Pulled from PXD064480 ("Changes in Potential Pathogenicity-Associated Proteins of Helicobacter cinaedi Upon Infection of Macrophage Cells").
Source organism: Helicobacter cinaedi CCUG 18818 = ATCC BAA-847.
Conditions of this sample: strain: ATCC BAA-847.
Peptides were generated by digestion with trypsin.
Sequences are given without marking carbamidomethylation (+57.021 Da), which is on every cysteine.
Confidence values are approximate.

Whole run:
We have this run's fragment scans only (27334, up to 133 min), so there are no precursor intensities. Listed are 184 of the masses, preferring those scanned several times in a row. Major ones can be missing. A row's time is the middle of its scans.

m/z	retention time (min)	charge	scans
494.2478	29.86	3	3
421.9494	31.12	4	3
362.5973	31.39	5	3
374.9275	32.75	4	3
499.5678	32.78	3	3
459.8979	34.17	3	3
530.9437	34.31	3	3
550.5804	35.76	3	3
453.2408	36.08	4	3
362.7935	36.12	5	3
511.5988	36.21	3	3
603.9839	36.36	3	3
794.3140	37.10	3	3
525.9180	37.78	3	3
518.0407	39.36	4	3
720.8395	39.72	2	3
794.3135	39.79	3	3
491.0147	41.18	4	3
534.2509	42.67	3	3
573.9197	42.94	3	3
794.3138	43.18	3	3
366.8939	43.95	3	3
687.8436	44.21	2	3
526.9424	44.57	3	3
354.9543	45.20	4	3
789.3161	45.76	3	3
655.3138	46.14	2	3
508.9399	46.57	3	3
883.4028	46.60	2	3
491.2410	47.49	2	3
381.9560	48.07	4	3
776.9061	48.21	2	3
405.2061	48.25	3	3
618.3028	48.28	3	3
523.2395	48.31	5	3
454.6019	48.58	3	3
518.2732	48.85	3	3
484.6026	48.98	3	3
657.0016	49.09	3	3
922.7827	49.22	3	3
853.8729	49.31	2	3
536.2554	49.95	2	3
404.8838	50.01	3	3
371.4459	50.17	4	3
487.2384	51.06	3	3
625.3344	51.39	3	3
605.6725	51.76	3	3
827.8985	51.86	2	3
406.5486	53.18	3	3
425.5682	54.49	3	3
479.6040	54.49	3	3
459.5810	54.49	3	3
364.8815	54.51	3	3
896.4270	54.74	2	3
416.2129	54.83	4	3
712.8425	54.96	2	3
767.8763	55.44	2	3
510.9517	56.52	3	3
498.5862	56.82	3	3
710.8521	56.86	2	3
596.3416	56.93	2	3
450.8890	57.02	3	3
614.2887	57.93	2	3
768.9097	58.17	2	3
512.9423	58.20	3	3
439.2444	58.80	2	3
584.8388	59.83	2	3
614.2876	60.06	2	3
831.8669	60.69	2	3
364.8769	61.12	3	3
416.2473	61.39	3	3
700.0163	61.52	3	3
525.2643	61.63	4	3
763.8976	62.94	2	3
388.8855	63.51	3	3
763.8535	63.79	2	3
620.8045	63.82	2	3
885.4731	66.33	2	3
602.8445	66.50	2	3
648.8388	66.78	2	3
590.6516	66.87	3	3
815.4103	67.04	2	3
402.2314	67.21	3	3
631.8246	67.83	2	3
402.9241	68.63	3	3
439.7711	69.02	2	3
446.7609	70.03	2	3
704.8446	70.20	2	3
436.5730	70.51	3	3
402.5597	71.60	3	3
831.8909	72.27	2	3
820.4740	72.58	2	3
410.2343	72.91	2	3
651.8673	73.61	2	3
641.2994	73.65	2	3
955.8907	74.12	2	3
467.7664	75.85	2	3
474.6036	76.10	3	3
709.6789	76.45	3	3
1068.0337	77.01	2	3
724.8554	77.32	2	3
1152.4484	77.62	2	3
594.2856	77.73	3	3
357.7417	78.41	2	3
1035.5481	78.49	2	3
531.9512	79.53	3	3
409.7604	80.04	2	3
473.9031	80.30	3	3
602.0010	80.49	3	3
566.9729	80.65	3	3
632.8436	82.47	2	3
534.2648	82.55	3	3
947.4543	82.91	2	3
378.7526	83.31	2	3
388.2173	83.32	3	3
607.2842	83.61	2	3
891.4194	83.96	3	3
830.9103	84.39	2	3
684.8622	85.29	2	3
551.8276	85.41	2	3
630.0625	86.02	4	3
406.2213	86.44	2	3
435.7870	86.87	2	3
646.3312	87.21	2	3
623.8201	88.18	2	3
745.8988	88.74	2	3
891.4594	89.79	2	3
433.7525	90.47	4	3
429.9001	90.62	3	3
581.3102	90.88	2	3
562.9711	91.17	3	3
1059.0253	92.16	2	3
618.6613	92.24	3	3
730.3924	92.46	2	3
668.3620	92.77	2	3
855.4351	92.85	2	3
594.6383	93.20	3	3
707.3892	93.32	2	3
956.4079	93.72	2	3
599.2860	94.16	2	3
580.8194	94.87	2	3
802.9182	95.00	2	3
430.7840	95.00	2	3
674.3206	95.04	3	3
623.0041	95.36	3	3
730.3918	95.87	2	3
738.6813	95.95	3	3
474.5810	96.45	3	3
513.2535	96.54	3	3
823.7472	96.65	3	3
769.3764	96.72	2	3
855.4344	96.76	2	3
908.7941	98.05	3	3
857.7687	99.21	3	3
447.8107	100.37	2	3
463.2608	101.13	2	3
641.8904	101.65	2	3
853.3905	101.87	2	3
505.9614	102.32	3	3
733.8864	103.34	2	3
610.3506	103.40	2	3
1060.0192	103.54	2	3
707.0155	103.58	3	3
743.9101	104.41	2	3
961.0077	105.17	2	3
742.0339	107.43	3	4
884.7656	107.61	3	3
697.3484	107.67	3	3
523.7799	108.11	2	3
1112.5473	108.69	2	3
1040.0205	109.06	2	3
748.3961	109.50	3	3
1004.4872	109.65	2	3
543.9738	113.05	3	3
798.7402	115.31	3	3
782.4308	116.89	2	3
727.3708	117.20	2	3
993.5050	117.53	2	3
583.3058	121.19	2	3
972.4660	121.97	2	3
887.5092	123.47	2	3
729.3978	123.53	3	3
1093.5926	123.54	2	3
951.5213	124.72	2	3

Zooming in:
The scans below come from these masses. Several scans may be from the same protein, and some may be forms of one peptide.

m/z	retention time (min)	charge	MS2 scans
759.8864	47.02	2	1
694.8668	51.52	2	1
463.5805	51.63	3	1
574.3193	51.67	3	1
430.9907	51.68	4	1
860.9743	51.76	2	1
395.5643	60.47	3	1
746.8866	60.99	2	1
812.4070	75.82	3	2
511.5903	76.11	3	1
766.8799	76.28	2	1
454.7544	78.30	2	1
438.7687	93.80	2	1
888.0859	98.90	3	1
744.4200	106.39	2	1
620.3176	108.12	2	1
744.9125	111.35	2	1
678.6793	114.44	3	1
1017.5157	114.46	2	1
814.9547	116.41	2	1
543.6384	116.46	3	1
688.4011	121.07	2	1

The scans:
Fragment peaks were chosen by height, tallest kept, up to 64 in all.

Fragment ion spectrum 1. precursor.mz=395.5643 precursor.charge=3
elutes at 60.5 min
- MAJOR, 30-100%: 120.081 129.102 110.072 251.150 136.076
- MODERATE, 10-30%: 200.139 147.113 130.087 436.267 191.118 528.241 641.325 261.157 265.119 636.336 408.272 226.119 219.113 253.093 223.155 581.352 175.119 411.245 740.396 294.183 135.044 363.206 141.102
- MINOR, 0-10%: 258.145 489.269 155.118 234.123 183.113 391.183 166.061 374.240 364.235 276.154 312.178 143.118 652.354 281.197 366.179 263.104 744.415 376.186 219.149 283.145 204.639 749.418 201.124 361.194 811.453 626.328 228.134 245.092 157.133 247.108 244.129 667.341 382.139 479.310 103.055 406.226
Leading candidate: GKLHIFDLNK
Est. probability: 99%
Assignments: 110.072: Imm-H, 120.081: Imm-F, 129.102: y(1)-H2O, 130.087: y(1)-NH3, 141.102: b(3)-H2O++, 147.113: y(1), 244.129: y(2)-NH3, 261.157: y(2), 281.197: b(3)-H2O, 364.235: internal-LHI, 374.240: y(3), 376.186: internal-IFD, 406.226: b(7)++, 408.272: a(4), 436.267: b(4), 489.269: y(4), 636.336: y(5), 749.418: y(6), 811.453: b(7)
Likely also present: NIAFVIHDEK (3+, m/z 395.88): 228.134: b(2), 276.154: y(2), 391.183: y(3), 528.241: y(4), 641.325: y(5), 740.396: y(6)

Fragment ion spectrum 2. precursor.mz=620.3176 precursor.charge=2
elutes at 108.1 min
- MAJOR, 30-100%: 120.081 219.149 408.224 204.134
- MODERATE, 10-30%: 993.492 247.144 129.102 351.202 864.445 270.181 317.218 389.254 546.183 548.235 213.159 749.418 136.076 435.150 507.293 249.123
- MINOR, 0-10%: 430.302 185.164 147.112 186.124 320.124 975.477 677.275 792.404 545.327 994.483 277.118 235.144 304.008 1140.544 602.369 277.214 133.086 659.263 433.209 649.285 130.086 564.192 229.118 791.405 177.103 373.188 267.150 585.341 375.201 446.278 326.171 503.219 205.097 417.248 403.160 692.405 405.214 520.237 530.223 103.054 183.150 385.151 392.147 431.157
Leading candidate: VFEDGFDLIGK
Est. probability: 99%
Assignments: 120.081: Imm-F, 129.102: y(1)-H2O, 130.086: y(1)-NH3, 147.112: y(1), 177.103: internal-GF-CO, 186.124: y(2)-H2O, 204.134: y(2), 205.097: internal-GF, 219.149: a(2), 229.118: internal-DL, 247.144: b(2), 249.123: internal-FE-CO, 277.118: internal-FE, 317.218: y(3), 320.124: internal-DGF, 392.147: internal-FED, 430.302: y(4), 433.209: internal-GFDL, 435.150: internal-DGFD, 520.237: a(5), 530.223: b(5)-H2O, 545.327: y(5), 548.235: b(5), 749.418: y(7), 864.445: y(8), 975.477: y(9)-H2O, 993.492: y(9)

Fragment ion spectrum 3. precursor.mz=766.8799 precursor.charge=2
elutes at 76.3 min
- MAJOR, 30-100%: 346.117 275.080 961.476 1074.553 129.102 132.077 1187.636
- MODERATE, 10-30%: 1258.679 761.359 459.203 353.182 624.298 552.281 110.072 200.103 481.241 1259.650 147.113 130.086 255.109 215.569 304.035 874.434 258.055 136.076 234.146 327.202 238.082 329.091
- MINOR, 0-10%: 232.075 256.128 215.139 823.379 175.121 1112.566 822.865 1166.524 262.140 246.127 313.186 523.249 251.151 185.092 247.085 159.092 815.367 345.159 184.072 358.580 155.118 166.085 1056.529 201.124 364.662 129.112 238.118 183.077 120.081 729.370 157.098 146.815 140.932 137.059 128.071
Leading candidate: NCALISLHTNFDK
Est. probability: 99%
Assignments: 110.072: Imm-H, 120.081: Imm-F, 129.102: y(1)-H2O, 130.086: y(1)-NH3, 147.113: y(1), 201.124: internal-IS, 232.075: internal-CA, 247.085: a(2), 251.151: internal-LH, 258.055: b(2)-NH3, 262.140: y(2), 275.080: b(2), 329.091: b(3)-NH3, 345.159: internal-CAL, 346.117: b(3), 459.203: b(4), 481.241: y(8)++, 523.249: y(4), 624.298: y(5), 761.359: y(6), 874.434: y(7), 961.476: y(8), 1074.553: y(9), 1187.636: y(10), 1258.679: y(11)

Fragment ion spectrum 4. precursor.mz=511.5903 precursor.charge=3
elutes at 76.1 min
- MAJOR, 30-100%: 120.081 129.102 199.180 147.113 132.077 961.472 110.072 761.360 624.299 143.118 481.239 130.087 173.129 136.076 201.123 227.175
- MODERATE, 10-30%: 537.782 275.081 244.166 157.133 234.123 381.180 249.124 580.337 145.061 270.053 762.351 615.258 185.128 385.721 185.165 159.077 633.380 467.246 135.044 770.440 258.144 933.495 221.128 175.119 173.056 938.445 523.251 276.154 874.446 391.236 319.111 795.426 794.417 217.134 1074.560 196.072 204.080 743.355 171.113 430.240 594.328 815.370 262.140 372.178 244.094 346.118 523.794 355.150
The same neutral mass as scan 3, at another charge and at about the same time. Recurring here: that scan's y(2), y(4), y(5), y(6), y(7), y(8), y(8)++ and y(9).
Leading candidate: NCALISLHTNFDK
Est. probability: 99%
Assignments: 110.072: Imm-H, 120.081: Imm-F, 129.102: y(1)-H2O, 130.087: y(1)-NH3, 147.113: y(1), 262.140: y(2), 275.081: b(2), 346.118: b(3), 372.178: y(6)-H2O++, 381.180: y(6)++, 481.239: y(8)++, 523.251: y(4), 537.782: y(9)++, 594.328: y(10)++, 624.299: y(5), 743.355: y(6)-H2O, 761.360: y(6), 874.446: y(7), 961.472: y(8), 1074.560: y(9)

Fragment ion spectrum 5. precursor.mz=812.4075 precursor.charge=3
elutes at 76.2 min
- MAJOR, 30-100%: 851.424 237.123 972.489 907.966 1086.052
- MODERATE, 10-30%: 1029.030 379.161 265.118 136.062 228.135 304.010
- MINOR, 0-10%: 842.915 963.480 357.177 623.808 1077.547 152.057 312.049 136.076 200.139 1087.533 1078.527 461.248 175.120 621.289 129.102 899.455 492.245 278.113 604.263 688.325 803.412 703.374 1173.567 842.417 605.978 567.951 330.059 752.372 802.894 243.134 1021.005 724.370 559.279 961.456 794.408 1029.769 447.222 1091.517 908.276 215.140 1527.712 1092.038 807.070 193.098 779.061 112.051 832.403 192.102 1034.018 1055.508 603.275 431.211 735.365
Leading candidate: TYNLEIPTKEEREEIEQSAR
Est. probability: 99%
Assignments: 136.076: Imm-Y, 175.120: y(1), 200.139: internal-NL-CO, 215.140: internal-LE-CO, 228.135: internal-NL, 237.123: a(2), 243.134: internal-LE, 265.118: b(2), 278.113: internal-YN, 357.177: internal-NLE, 379.161: b(3), 461.248: y(4), 492.245: b(4), 559.279: y(9)++, 603.275: b(5)-H2O, 604.263: b(5)-NH3, 621.289: b(5), 623.808: y(10)++, 688.325: y(11)++, 703.374: y(6), 724.370: y(18)+++, 752.372: y(12)++, 802.894: y(13)++, 842.417: y(14)-H2O++, 842.915: y(14)-NH3++, 851.424: y(14)++, 899.455: y(15)-NH3++, 907.966: y(15)++, 961.456: y(8), 963.480: y(16)-H2O++, 972.489: y(16)++, 1029.030: y(17)++, 1077.547: y(18)-NH3++, 1086.052: y(18)++

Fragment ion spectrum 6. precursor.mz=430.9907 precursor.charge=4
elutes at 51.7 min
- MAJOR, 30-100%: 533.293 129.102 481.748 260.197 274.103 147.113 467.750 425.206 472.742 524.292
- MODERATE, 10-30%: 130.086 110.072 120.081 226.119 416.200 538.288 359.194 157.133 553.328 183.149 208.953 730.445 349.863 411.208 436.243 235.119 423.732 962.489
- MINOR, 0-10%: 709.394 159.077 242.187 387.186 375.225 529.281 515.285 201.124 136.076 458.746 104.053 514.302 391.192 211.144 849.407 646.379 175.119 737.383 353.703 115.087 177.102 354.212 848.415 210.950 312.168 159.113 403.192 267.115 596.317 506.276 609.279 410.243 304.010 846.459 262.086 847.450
Leading candidate: IPQKPHTCLITGDIK
Est. probability: 99%
Assignments: 110.072: Imm-H, 129.102: y(1)-H2O, 130.086: y(1)-NH3, 147.113: y(1), 159.077: internal-TG, 183.149: a(2), 211.144: b(2), 226.119: internal-PQ, 235.119: internal-PH, 242.187: y(2)-H2O, 260.197: y(2), 262.086: internal-TC, 274.103: internal-TGD, 354.212: internal-PQK, 359.194: b(9)+++, 375.225: y(3), 387.186: internal-ITGD, 472.742: b(8)-H2O++, 481.748: b(8)++, 515.285: y(5)-H2O, 529.281: b(9)-H2O++, 533.293: y(5), 538.288: b(9)++, 609.279: internal-PHTCL, 646.379: y(6), 962.489: b(8)

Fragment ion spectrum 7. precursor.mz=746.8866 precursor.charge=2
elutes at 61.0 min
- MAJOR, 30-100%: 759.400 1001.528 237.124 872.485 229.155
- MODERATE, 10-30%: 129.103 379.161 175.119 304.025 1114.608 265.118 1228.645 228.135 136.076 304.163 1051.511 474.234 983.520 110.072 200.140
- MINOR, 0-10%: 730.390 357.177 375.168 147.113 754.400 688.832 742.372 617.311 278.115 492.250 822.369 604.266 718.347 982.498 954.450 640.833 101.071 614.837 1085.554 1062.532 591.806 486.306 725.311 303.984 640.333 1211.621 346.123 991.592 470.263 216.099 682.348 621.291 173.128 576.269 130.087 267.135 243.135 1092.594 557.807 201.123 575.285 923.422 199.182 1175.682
Compared with scan 5, this peptide measures about 942.44 Da lighter. The peaks in common include scan 5's b(2), b(3), b(4), b(5) and y(1). Shifted by that mass, divided by the ion's charge: scan 5's y(17)++ to 557.807 (y(9)++ here), y(18)++ to 614.837 (y(10)++ here).
Leading candidate: TYNLEIPTKEER
Est. probability: 99%
Assignments: 136.076: Imm-Y, 175.119: y(1), 200.140: internal-NL-CO, 228.135: internal-NL, 237.124: a(2), 243.135: internal-LE, 265.118: b(2), 278.115: internal-YN, 304.163: y(2), 357.177: internal-NLE, 379.161: b(3), 470.263: internal-NLEI, 474.234: b(4)-H2O, 492.250: b(4), 557.807: y(9)++, 604.266: b(5)-NH3, 614.837: y(10)++, 621.291: b(5), 742.372: y(6)-NH3, 759.400: y(6), 872.485: y(7), 983.520: y(8)-H2O, 1001.528: y(8), 1114.608: y(9), 1211.621: y(10)-NH3, 1228.645: y(10)

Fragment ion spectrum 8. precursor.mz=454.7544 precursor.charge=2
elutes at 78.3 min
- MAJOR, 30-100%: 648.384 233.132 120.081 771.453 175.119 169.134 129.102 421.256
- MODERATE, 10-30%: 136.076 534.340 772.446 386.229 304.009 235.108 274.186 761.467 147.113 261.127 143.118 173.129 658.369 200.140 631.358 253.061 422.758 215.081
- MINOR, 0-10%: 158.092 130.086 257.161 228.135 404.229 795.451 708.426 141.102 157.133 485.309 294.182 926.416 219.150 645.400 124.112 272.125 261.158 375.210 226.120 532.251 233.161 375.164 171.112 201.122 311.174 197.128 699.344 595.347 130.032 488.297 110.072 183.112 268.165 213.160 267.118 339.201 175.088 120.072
Leading candidate: M(ox)INIFVR
Est. probability: 99%
Assignments: 120.081: Imm-F, 158.092: y(1)-NH3, 175.119: y(1), 197.128: b(2)-CH4SO, 200.140: internal-IN-CO, 228.135: internal-IN, 233.132: a(2), 257.161: y(2)-NH3, 261.127: b(2), 261.158: internal-IF, 274.186: y(2), 311.174: b(3)-CH4SO, 404.229: y(3)-NH3, 421.256: y(3), 422.758: precursor-CH4SO++, 534.340: y(4), 631.358: y(5)-NH3, 648.384: y(5), 761.467: y(6)

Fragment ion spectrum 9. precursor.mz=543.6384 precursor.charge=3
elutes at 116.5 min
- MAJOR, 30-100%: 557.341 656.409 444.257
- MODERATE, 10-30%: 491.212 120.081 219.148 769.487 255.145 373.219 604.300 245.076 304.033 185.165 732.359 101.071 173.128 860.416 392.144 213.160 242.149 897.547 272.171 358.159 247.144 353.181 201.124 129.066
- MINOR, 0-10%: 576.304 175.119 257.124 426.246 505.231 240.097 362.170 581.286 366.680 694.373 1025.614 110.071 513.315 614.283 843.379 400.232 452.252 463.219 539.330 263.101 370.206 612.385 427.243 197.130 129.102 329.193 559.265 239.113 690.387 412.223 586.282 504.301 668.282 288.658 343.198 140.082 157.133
Leading candidate: VFDEIQQIVLATPR
Est. probability: 99%
Assignments: 101.071: Imm-Q, 120.081: Imm-F, 175.119: y(1), 185.165: internal-IV-CO, 213.160: internal-IV, 219.148: a(2), 242.149: internal-IQ, 245.076: internal-DE, 247.144: b(2), 255.145: y(2)-NH3, 257.124: internal-QQ, 263.101: internal-FD, 272.171: y(2), 358.159: internal-DEI, 362.170: b(3), 370.206: internal-IQQ, 373.219: y(3), 392.144: internal-FDE, 426.246: y(4)-H2O, 444.257: y(4), 463.219: a(4), 491.212: b(4), 504.301: y(9)-H2O++, 505.231: internal-FDEI, 513.315: y(9)++, 539.330: y(5)-H2O, 557.341: y(5), 576.304: a(5), 586.282: b(5)-H2O, 604.300: b(5), 656.409: y(6), 732.359: b(6), 769.487: y(7), 843.379: b(7)-NH3, 860.416: b(7), 897.547: y(8), 1025.614: y(9)

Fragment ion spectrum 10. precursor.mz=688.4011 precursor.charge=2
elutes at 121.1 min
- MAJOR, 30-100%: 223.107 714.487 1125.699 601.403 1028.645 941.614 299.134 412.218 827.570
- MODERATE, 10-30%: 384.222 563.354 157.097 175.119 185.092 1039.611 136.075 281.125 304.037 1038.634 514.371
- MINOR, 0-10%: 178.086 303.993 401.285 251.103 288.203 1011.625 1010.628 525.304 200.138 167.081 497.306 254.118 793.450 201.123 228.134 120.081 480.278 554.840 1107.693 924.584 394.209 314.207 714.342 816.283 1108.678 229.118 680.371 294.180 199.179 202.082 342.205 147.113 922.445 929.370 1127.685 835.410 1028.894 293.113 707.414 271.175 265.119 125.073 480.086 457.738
Leading candidate: SYPSNLISILLR
Est. probability: 99%
Assignments: 136.075: Imm-Y, 157.097: internal-PS-CO, 167.081: internal-PS-H2O, 175.119: y(1), 185.092: internal-PS, 200.138: internal-NL-CO, 201.123: internal-IS, 202.082: internal-SN, 223.107: a(2), 228.134: internal-NL, 251.103: b(2), 271.175: y(2)-NH3, 281.125: internal-PSN-H2O, 288.203: y(2), 299.134: internal-PSN, 314.207: internal-LIS, 401.285: y(3), 412.218: internal-PSNL, 514.371: y(4), 525.304: internal-PSNLI, 554.840: y(10)-NH3++, 563.354: y(10)++, 601.403: y(5), 714.487: y(6), 827.570: y(7), 924.584: y(8)-NH3, 941.614: y(8), 1010.628: y(9)-H2O, 1011.625: y(9)-NH3, 1028.645: y(9), 1107.693: y(10)-H2O, 1108.678: y(10)-NH3, 1125.699: y(10)

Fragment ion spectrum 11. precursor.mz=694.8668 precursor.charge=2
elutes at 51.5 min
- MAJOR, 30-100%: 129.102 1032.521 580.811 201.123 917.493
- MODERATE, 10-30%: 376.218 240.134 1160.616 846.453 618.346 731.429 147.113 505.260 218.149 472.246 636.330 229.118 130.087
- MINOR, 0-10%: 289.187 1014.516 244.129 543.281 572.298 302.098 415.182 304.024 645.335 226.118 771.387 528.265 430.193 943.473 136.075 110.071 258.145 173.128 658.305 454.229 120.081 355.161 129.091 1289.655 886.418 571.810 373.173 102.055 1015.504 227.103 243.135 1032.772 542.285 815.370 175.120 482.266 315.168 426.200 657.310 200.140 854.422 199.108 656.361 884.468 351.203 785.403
Leading candidate: VEKDADLLESAAK
Est. probability: 99%
Assignments: 102.055: Imm-E, 129.102: y(1)-H2O, 130.087: y(1)-NH3, 147.113: y(1), 200.140: y(2)-H2O, 201.123: a(2), 218.149: y(2), 229.118: b(2), 240.134: internal-EK-H2O, 243.135: internal-LE, 244.129: internal-KD, 258.145: internal-EK, 289.187: y(3), 302.098: internal-DAD, 315.168: internal-KDA, 355.161: internal-EKD-H2O, 373.173: internal-EKD, 376.218: y(4), 415.182: internal-DADL, 430.193: internal-KDAD, 454.229: b(4)-H2O, 505.260: y(5), 543.281: b(5), 571.810: y(11)-H2O++, 572.298: y(11)-NH3++, 580.811: y(11)++, 618.346: y(6), 636.330: y(12)-H2O++, 645.335: y(12)++, 658.305: b(6), 731.429: y(7), 771.387: b(7), 846.453: y(8), 884.468: b(8), 917.493: y(9), 1014.516: y(10)-H2O, 1015.504: y(10)-NH3, 1032.521: y(10), 1160.616: y(11), 1289.655: y(12)

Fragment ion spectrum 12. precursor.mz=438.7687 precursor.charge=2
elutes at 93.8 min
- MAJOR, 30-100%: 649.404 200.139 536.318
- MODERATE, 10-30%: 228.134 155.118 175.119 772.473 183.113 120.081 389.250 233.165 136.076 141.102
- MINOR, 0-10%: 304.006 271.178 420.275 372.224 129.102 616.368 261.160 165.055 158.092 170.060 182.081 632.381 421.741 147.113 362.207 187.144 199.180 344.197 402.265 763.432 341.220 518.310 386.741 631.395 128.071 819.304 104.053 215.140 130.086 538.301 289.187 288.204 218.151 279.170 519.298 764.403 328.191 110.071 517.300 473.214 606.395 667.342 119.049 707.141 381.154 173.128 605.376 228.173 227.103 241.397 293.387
Leading candidate: NILFTLR
Est. probability: 99%
Assignments: 120.081: Imm-F, 158.092: y(1)-NH3, 175.119: y(1), 187.144: internal-TL-CO, 200.139: a(2), 215.140: internal-TL, 228.134: b(2), 233.165: internal-LF-CO, 261.160: internal-LF, 271.178: y(2)-NH3, 288.204: y(2), 341.220: b(3), 344.197: internal-LFT-H2O, 362.207: internal-LFT, 372.224: y(3)-NH3, 389.250: y(3), 518.310: y(4)-H2O, 536.318: y(4), 631.395: y(5)-H2O, 632.381: y(5)-NH3, 649.404: y(5)

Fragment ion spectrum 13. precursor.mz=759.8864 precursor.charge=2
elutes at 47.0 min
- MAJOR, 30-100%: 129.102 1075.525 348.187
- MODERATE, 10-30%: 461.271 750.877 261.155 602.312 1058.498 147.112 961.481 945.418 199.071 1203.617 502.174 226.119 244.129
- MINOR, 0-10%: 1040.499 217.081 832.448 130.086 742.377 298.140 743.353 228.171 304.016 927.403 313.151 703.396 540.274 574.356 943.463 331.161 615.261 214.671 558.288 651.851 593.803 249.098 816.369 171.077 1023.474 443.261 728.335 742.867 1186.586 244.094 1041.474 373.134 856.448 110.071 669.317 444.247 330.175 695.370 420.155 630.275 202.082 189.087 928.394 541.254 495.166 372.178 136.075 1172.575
Leading candidate: ESVKNEEEILSNK
Est. probability: 99%
Assignments: 129.102: y(1)-H2O, 130.086: y(1)-NH3, 147.112: y(1), 189.087: a(2), 199.071: b(2)-H2O, 202.082: internal-SN, 217.081: b(2), 228.171: internal-VK, 244.094: internal-NE, 244.129: y(2)-NH3, 261.155: y(2), 298.140: b(3)-H2O, 330.175: y(3)-H2O, 331.161: y(3)-NH3, 348.187: y(3), 372.178: internal-EEI, 373.134: internal-NEE, 443.261: y(4)-H2O, 444.247: b(4), 461.271: y(4), 502.174: internal-NEEE, 540.274: b(5)-H2O, 541.254: b(5)-NH3, 558.288: b(5), 574.356: y(5), 593.803: y(10)-NH3++, 602.312: y(10)++, 651.851: y(11)++, 669.317: b(6)-H2O, 695.370: y(12)++, 703.396: y(6), 750.877: precursor-H2O++, 816.369: b(7), 832.448: y(7), 927.403: b(8)-H2O, 928.394: b(8)-NH3, 943.463: y(8)-H2O, 945.418: b(8), 961.481: y(8), 1040.499: b(9)-H2O, 1041.474: b(9)-NH3, 1058.498: b(9), 1075.525: y(9), 1186.586: y(10)-NH3, 1203.617: y(10)

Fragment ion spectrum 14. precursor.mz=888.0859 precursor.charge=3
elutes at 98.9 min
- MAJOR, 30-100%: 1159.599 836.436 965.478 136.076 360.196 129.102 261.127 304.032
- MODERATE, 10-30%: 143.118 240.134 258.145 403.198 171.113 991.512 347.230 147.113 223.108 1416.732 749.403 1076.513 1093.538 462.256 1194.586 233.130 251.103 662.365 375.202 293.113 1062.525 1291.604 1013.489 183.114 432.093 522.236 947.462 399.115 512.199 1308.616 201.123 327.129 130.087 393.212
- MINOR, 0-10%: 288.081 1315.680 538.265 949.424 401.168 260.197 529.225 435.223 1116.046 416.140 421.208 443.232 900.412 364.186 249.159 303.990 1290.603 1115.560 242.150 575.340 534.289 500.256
Leading candidate: AVSYIQGDDIYENTQESSSLDSIK
Est. probability: 99%
Assignments: 129.102: y(1)-H2O, 130.087: y(1)-NH3, 136.076: Imm-Y, 143.118: a(2), 147.113: y(1), 171.113: b(2), 183.114: internal-SL-H2O, 201.123: internal-SL, 223.108: internal-SY-CO, 240.134: b(3)-H2O, 242.150: internal-IQ, 251.103: internal-SY, 258.145: b(3), 260.197: y(2), 288.081: internal-GDD, 293.113: internal-YE, 347.230: y(3), 364.186: internal-SYI, 375.202: y(7)++, 393.212: a(4), 401.168: internal-GDDI, 403.198: b(4)-H2O, 416.140: internal-QGDD, 421.208: b(4), 462.256: y(4), 534.289: b(5), 538.265: y(10)-H2O++, 575.340: y(5), 662.365: y(6), 749.403: y(7), 836.436: y(8), 947.462: y(9)-H2O, 949.424: b(9), 965.478: y(9), 1076.513: y(10)-NH3, 1093.538: y(10), 1194.586: y(11), 1291.604: y(12)-NH3, 1308.616: y(12)

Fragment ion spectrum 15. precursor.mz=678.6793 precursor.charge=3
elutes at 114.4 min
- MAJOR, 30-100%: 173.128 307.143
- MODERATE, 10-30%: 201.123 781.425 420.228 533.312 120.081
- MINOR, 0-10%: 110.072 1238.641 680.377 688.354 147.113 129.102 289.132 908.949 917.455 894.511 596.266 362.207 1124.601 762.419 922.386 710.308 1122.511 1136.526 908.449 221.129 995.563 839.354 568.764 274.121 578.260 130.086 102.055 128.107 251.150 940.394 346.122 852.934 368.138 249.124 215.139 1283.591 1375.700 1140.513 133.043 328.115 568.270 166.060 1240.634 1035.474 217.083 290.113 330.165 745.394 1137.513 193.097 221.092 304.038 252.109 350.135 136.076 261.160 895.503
Leading candidate: SLESELHNETITFLLCK
Est. probability: 99%
Assignments: 102.055: Imm-E, 110.072: Imm-H, 120.081: Imm-F, 129.102: y(1)-H2O, 130.086: y(1)-NH3, 133.043: Imm-C(cam), 147.113: y(1), 173.128: a(2), 201.123: b(2), 215.139: internal-TI, 217.083: internal-ES, 221.129: internal-TF-CO, 249.124: internal-TF, 251.150: internal-LH, 252.109: internal-HN, 261.160: internal-FL, 274.121: internal-LC, 289.132: y(2)-H2O, 290.113: y(2)-NH3, 307.143: y(2), 328.115: internal-ESE-H2O, 330.165: b(3), 346.122: internal-ESE, 362.207: internal-ITF, 420.228: y(3), 533.312: y(4), 680.377: y(5), 688.354: y(11)++, 781.425: y(6), 852.934: y(14)++, 894.511: y(7), 908.449: y(15)-H2O++, 908.949: y(15)-NH3++, 917.455: y(15)++, 995.563: y(8), 1122.511: b(10)-H2O, 1124.601: y(9), 1140.513: b(10), 1238.641: y(10), 1375.700: y(11)

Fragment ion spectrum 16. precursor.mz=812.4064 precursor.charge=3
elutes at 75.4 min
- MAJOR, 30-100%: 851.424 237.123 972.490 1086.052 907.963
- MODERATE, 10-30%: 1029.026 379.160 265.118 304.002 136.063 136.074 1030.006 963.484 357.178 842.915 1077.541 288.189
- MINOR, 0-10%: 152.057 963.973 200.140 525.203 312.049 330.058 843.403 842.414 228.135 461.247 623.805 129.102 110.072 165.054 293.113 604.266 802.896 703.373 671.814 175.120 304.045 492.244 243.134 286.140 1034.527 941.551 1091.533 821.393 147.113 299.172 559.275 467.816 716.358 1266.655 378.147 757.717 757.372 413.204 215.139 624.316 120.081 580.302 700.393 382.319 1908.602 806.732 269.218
The same precursor as scan 5. Shared peaks include scan 5's y(6), y(10)++, y(13)++, y(14)++, y(15)++, y(16)++, y(17)++ and y(18)++.
Leading candidate: TYNLEIPTKEEREEIEQSAR
Est. probability: 99%
Assignments: 136.074: Imm-Y, 175.120: y(1), 200.140: internal-NL-CO, 215.139: internal-LE-CO, 228.135: internal-NL, 237.123: a(2), 243.134: internal-LE, 265.118: b(2), 357.178: internal-NLE, 379.160: b(3), 461.247: y(4), 492.244: b(4), 604.266: b(5)-NH3, 623.805: y(10)++, 703.373: y(6), 716.358: b(6)-H2O, 802.896: y(13)++, 806.732: precursor-NH3+++, 842.414: y(14)-H2O++, 842.915: y(14)-NH3++, 851.424: y(14)++, 907.963: y(15)++, 963.484: y(16)-H2O++, 963.973: y(16)-NH3++, 972.490: y(16)++, 1029.026: y(17)++, 1077.541: y(18)-NH3++, 1086.052: y(18)++

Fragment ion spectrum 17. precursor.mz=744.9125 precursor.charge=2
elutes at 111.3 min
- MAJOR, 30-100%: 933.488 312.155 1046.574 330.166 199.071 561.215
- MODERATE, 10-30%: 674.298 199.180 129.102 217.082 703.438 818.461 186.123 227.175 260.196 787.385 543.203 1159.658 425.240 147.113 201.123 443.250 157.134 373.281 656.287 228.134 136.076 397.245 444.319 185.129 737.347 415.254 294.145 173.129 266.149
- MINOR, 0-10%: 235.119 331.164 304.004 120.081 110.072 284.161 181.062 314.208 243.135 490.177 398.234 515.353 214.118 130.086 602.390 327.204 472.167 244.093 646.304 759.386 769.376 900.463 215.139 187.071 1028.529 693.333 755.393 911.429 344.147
Leading candidate: ESLLLN(deam)DTSAAILK
Est. probability: 99%
Assignments: 129.102: y(1)-H2O, 130.086: y(1)-NH3, 147.113: y(1), 157.134: internal-AI-CO, 173.129: internal-SL-CO, 185.129: internal-AI, 199.071: b(2)-H2O, 199.180: internal-LL-CO, 201.123: internal-SL, 217.082: b(2), 227.175: internal-LL, 260.196: y(2), 312.155: b(3)-H2O, 314.208: internal-SLL, 330.166: b(3), 344.147: internal-LN(deam)D, 373.281: y(3), 415.254: a(4), 425.240: b(4)-H2O, 443.250: b(4), 444.319: y(4), 515.353: y(5), 602.390: y(6), 703.438: y(7), 818.461: y(8), 933.488: y(9), 1046.574: y(10), 1159.658: y(11)

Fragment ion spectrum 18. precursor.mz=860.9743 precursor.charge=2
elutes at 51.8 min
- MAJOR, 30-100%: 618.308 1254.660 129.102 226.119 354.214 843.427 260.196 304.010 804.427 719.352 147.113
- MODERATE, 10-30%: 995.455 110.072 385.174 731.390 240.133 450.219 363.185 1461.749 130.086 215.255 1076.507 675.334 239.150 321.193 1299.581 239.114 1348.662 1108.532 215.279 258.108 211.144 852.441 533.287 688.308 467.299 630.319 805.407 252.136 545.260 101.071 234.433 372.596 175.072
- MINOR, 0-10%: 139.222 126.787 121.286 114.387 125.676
The same neutral mass as scan 6, in a different charge state and at about the same time. The peaks in common include scan 6's b(2), y(1), y(2) and y(5).
Leading candidate: IPQKPHTCLITGDIK
Est. probability: 90%
Assignments: 101.071: Imm-Q, 110.072: Imm-H, 129.102: y(1)-H2O, 130.086: y(1)-NH3, 147.113: y(1), 211.144: b(2), 260.196: y(2), 321.193: b(3)-H2O, 354.214: internal-PQK, 467.299: b(4), 533.287: y(5), 731.390: b(13)++, 804.427: y(14)++, 1254.660: y(11), 1461.749: b(13)

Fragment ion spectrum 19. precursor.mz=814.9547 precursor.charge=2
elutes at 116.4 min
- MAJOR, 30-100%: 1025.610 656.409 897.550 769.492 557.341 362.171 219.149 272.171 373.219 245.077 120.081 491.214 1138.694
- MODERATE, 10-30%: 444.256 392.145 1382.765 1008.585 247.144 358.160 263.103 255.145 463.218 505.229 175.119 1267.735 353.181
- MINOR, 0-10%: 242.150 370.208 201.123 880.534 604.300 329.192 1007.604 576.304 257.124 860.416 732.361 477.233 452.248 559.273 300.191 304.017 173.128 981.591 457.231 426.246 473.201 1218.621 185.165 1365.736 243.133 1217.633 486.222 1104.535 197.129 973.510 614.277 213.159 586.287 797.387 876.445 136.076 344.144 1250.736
The same neutral mass as scan 9, in a different charge state and at about the same time. Recurring here: scan 9's y(2), y(3), y(4), y(5), y(6), y(7), y(8) and y(9).
Leading candidate: VFDEIQQIVLATPR
Est. probability: 99%
Assignments: 120.081: Imm-F, 175.119: y(1), 185.165: internal-IV-CO, 213.159: internal-IV, 219.149: a(2), 242.150: internal-IQ, 243.133: internal-EI, 245.077: internal-DE, 247.144: b(2), 255.145: y(2)-NH3, 257.124: internal-QQ, 263.103: internal-FD, 272.171: y(2), 358.160: internal-DEI, 362.171: b(3), 370.208: internal-IQQ, 373.219: y(3), 392.145: internal-FDE, 426.246: y(4)-H2O, 444.256: y(4), 463.218: a(4), 473.201: b(4)-H2O, 486.222: internal-DEIQ, 491.214: b(4), 505.229: internal-FDEI, 557.341: y(5), 576.304: a(5), 586.287: b(5)-H2O, 604.300: b(5), 656.409: y(6), 732.361: b(6), 769.492: y(7), 860.416: b(7), 897.550: y(8), 1007.604: y(9)-H2O, 1008.585: y(9)-NH3, 1025.610: y(9), 1138.694: y(10), 1267.735: y(11), 1365.736: y(12)-NH3, 1382.765: y(12)

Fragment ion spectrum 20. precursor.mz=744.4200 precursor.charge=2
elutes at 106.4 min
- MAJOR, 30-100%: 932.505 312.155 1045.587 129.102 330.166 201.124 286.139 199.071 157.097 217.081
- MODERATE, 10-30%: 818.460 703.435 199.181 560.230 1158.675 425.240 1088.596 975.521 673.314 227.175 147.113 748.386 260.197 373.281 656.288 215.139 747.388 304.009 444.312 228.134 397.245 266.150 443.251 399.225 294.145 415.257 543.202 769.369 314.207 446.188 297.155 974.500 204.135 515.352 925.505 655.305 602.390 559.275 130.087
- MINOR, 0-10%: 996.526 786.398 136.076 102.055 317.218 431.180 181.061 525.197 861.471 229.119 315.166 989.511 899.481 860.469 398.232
Compared with scan 17, this peptide measures about 0.99 Da lighter. Recurring here: that scan's b(4), y(1), y(2), y(3), y(5), y(6), y(7) and y(8). Shifted by that mass: that scan's y(9) to 932.505, y(10) to 1045.587, y(11) to 1158.675.
Leading candidate: ESLLLNDTSAAILK
Est. probability: 99%
Assignments: 102.055: a(1), 129.102: y(1)-H2O, 130.087: y(1)-NH3, 147.113: y(1), 199.071: b(2)-H2O, 199.181: internal-LL-CO, 201.124: internal-SL, 217.081: b(2), 227.175: internal-LL, 228.134: internal-LN, 260.197: y(2), 312.155: b(3)-H2O, 314.207: internal-SLL, 330.166: b(3), 373.281: y(3), 415.257: a(4), 425.240: b(4)-H2O, 443.251: b(4), 515.352: y(5), 602.390: y(6), 703.435: y(7), 818.460: y(8), 932.505: y(9), 1045.587: y(10), 1158.675: y(11)

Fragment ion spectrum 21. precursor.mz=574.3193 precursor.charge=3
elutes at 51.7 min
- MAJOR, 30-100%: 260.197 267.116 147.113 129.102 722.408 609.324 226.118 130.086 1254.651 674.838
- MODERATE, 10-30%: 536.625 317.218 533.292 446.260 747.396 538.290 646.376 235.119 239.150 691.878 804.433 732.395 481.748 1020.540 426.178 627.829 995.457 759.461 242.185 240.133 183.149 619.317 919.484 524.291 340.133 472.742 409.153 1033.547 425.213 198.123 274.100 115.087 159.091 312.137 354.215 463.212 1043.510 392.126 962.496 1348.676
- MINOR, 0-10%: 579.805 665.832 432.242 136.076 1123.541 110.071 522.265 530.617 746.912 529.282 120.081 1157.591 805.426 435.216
The same neutral mass as scan 18, in a different charge state and at about the same time. Shared peaks include scan 18's y(1), y(2), y(5), y(11) and y(14)++.
Leading candidate: IPQKPHTCLITGDIK
Est. probability: 99%
Assignments: 110.071: Imm-H, 129.102: y(1)-H2O, 130.086: y(1)-NH3, 147.113: y(1), 183.149: a(2), 242.185: y(2)-H2O, 260.197: y(2), 354.215: internal-PQK, 432.242: y(4), 472.742: b(8)-H2O++, 481.748: b(8)++, 529.282: b(9)-H2O++, 533.292: y(5), 536.625: y(14)+++, 538.290: b(9)++, 619.317: y(11)-NH3++, 627.829: y(11)++, 646.376: y(6), 691.878: y(12)++, 747.396: y(13)-NH3++, 759.461: y(7), 804.433: y(14)++, 919.484: y(8), 962.496: b(8), 1020.540: y(9), 1157.591: y(10), 1254.651: y(11)

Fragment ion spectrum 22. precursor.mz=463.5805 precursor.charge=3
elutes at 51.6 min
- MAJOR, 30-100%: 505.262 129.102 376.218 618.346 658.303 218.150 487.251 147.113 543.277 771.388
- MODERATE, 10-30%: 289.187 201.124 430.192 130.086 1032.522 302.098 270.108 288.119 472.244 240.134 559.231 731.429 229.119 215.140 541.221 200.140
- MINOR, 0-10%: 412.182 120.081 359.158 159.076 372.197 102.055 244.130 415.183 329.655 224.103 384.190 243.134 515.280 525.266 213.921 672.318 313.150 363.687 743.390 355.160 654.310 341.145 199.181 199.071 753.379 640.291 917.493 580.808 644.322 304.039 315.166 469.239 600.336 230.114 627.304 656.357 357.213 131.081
The same neutral mass as scan 11, at another charge and at about the same time. Shared peaks include scan 11's y(3), y(4), y(5), y(6), y(7), y(9), y(10) and y(11)++.
Leading candidate: VEKDADLLESAAK
Est. probability: 99%
Assignments: 102.055: Imm-E, 129.102: y(1)-H2O, 130.086: y(1)-NH3, 131.081: internal-SA-CO, 147.113: y(1), 159.076: internal-SA, 200.140: y(2)-H2O, 201.124: a(2), 215.140: internal-LE-CO, 218.150: y(2), 229.119: b(2), 230.114: internal-SAA, 243.134: internal-LE, 244.130: y(5)-H2O++, 270.108: internal-ESA-H2O, 288.119: internal-ESA, 289.187: y(3), 302.098: internal-DAD, 315.166: internal-KDA, 329.655: b(6)++, 357.213: b(3), 359.158: internal-ESAA, 376.218: y(4), 415.183: internal-DADL, 430.192: internal-KDAD, 472.244: b(4), 487.251: y(5)-H2O, 505.262: y(5), 515.280: a(5), 525.266: b(5)-H2O, 543.277: b(5), 580.808: y(11)++, 600.336: y(6)-H2O, 618.346: y(6), 640.291: b(6)-H2O, 658.303: b(6), 731.429: y(7), 743.390: a(7), 753.379: b(7)-H2O, 771.388: b(7), 917.493: y(9), 1032.522: y(10)

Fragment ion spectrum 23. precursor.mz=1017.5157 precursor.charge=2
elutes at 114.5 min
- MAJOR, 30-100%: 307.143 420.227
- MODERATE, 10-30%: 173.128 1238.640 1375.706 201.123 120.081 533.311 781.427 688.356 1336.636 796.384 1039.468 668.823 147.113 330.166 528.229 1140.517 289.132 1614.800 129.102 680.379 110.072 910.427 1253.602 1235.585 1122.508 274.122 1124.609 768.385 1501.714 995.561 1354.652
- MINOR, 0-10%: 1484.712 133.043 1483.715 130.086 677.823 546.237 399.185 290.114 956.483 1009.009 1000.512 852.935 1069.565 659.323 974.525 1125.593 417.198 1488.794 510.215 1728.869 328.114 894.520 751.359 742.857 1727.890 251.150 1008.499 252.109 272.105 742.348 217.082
The same neutral mass as scan 15, at another charge and at about the same time. Shared peaks include scan 15's y(6), y(7), y(8), y(9), y(10), y(11), y(11)++ and y(14)++.
Leading candidate: SLESELHNETITFLLCK
Est. probability: 99%
Assignments: 110.072: Imm-H, 120.081: Imm-F, 129.102: y(1)-H2O, 130.086: y(1)-NH3, 133.043: Imm-C(cam), 147.113: y(1), 173.128: a(2), 201.123: b(2), 217.082: internal-ES, 251.150: internal-LH, 252.109: internal-HN, 274.122: internal-LC, 289.132: y(2)-H2O, 290.114: y(2)-NH3, 307.143: y(2), 330.166: b(3), 399.185: b(4)-H2O, 417.198: b(4), 420.227: y(3), 528.229: b(5)-H2O, 533.311: y(4), 546.237: b(5), 659.323: b(6), 668.823: b(12)-H2O++, 677.823: b(12)++, 680.379: y(5), 688.356: y(11)++, 751.359: b(13)++, 768.385: a(7), 781.427: y(6), 796.384: b(7), 852.935: y(14)++, 894.520: y(7), 910.427: b(8), 995.561: y(8), 1008.499: precursor-H2O++, 1009.009: precursor-NH3++, 1039.468: b(9), 1122.508: b(10)-H2O, 1124.609: y(9), 1140.517: b(10), 1235.585: b(11)-H2O, 1238.640: y(10), 1253.602: b(11), 1336.636: b(12)-H2O, 1354.652: b(12), 1375.706: y(11), 1483.715: b(13)-H2O, 1484.712: b(13)-H2O 13C, 1488.794: y(12), 1501.714: b(13), 1614.800: b(14), 1727.890: b(15)

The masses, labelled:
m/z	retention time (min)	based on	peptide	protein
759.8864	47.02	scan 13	ESVKNEEEILSNK	Lipoprotein (A0ABN0BDV7)
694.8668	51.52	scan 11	VEKDADLLESAAK	corA
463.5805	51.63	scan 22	VEKDADLLESAAK	corA
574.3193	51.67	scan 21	IPQKPHTCLITGDIK	GTP cyclohydrolase 1 type 2 homolog (A0AAI8MKS6)
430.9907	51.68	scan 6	IPQKPHTCLITGDIK	GTP cyclohydrolase 1 type 2 homolog (A0AAI8MKS6)
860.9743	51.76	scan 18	IPQKPHTCLITGDIK	GTP cyclohydrolase 1 type 2 homolog (A0AAI8MKS6)
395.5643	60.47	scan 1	GKLHIFDLNK	Lipoprotein (A0ABN0BDV7)
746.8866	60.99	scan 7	TYNLEIPTKEER	corA
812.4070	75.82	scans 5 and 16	TYNLEIPTKEEREEIEQSAR	corA
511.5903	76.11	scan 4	NCALISLHTNFDK	GTP cyclohydrolase 1 type 2 homolog (A0AAI8MKS6)
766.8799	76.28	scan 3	NCALISLHTNFDK	GTP cyclohydrolase 1 type 2 homolog (A0AAI8MKS6)
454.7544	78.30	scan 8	M(ox)INIFVR	corA
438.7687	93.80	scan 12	NILFTLR	corA
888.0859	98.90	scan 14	AVSYIQGDDIYENTQESSSLDSIK	GTP cyclohydrolase 1 type 2 homolog (A0AAI8MKS6)
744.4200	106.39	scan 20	ESLLLNDTSAAILK	corA
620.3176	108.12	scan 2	VFEDGFDLIGK	corA
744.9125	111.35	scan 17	ESLLLN(deam)DTSAAILK	corA
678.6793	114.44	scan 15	SLESELHNETITFLLCK	corA
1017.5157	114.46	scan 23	SLESELHNETITFLLCK	corA
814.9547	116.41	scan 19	VFDEIQQIVLATPR	corA
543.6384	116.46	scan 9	VFDEIQQIVLATPR	corA
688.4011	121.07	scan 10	SYPSNLISILLR	GTP cyclohydrolase 1 type 2 homolog (A0AAI8MKS6)

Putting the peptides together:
- Scans 1 and 13: 2 peptides of Lipoprotein (HCCG_02273, A0ABN0BDV7). These scans cover residues 50-62 and 129-138 of its 266 residues.
- Scans 2, 5, 7, 8, 9, 11, 12, 15, 16, 17, 19, 20, 22 and 23: 9 peptides of Magnesium transport protein CorA (corA, A0ABN0BCX2). These scans cover residues 1-7, 15-28, 52-71, 89-112, 118-142 and 148-160 of its 322 residues.
- Scans 3, 4, 6, 10, 14, 18 and 21: 4 peptides of GTP cyclohydrolase 1 type 2 homolog (HCBAA847_0270, A0AAI8MKS6). These scans cover residues 79-90, 92-104, 152-175 and 191-205 of its 262 residues.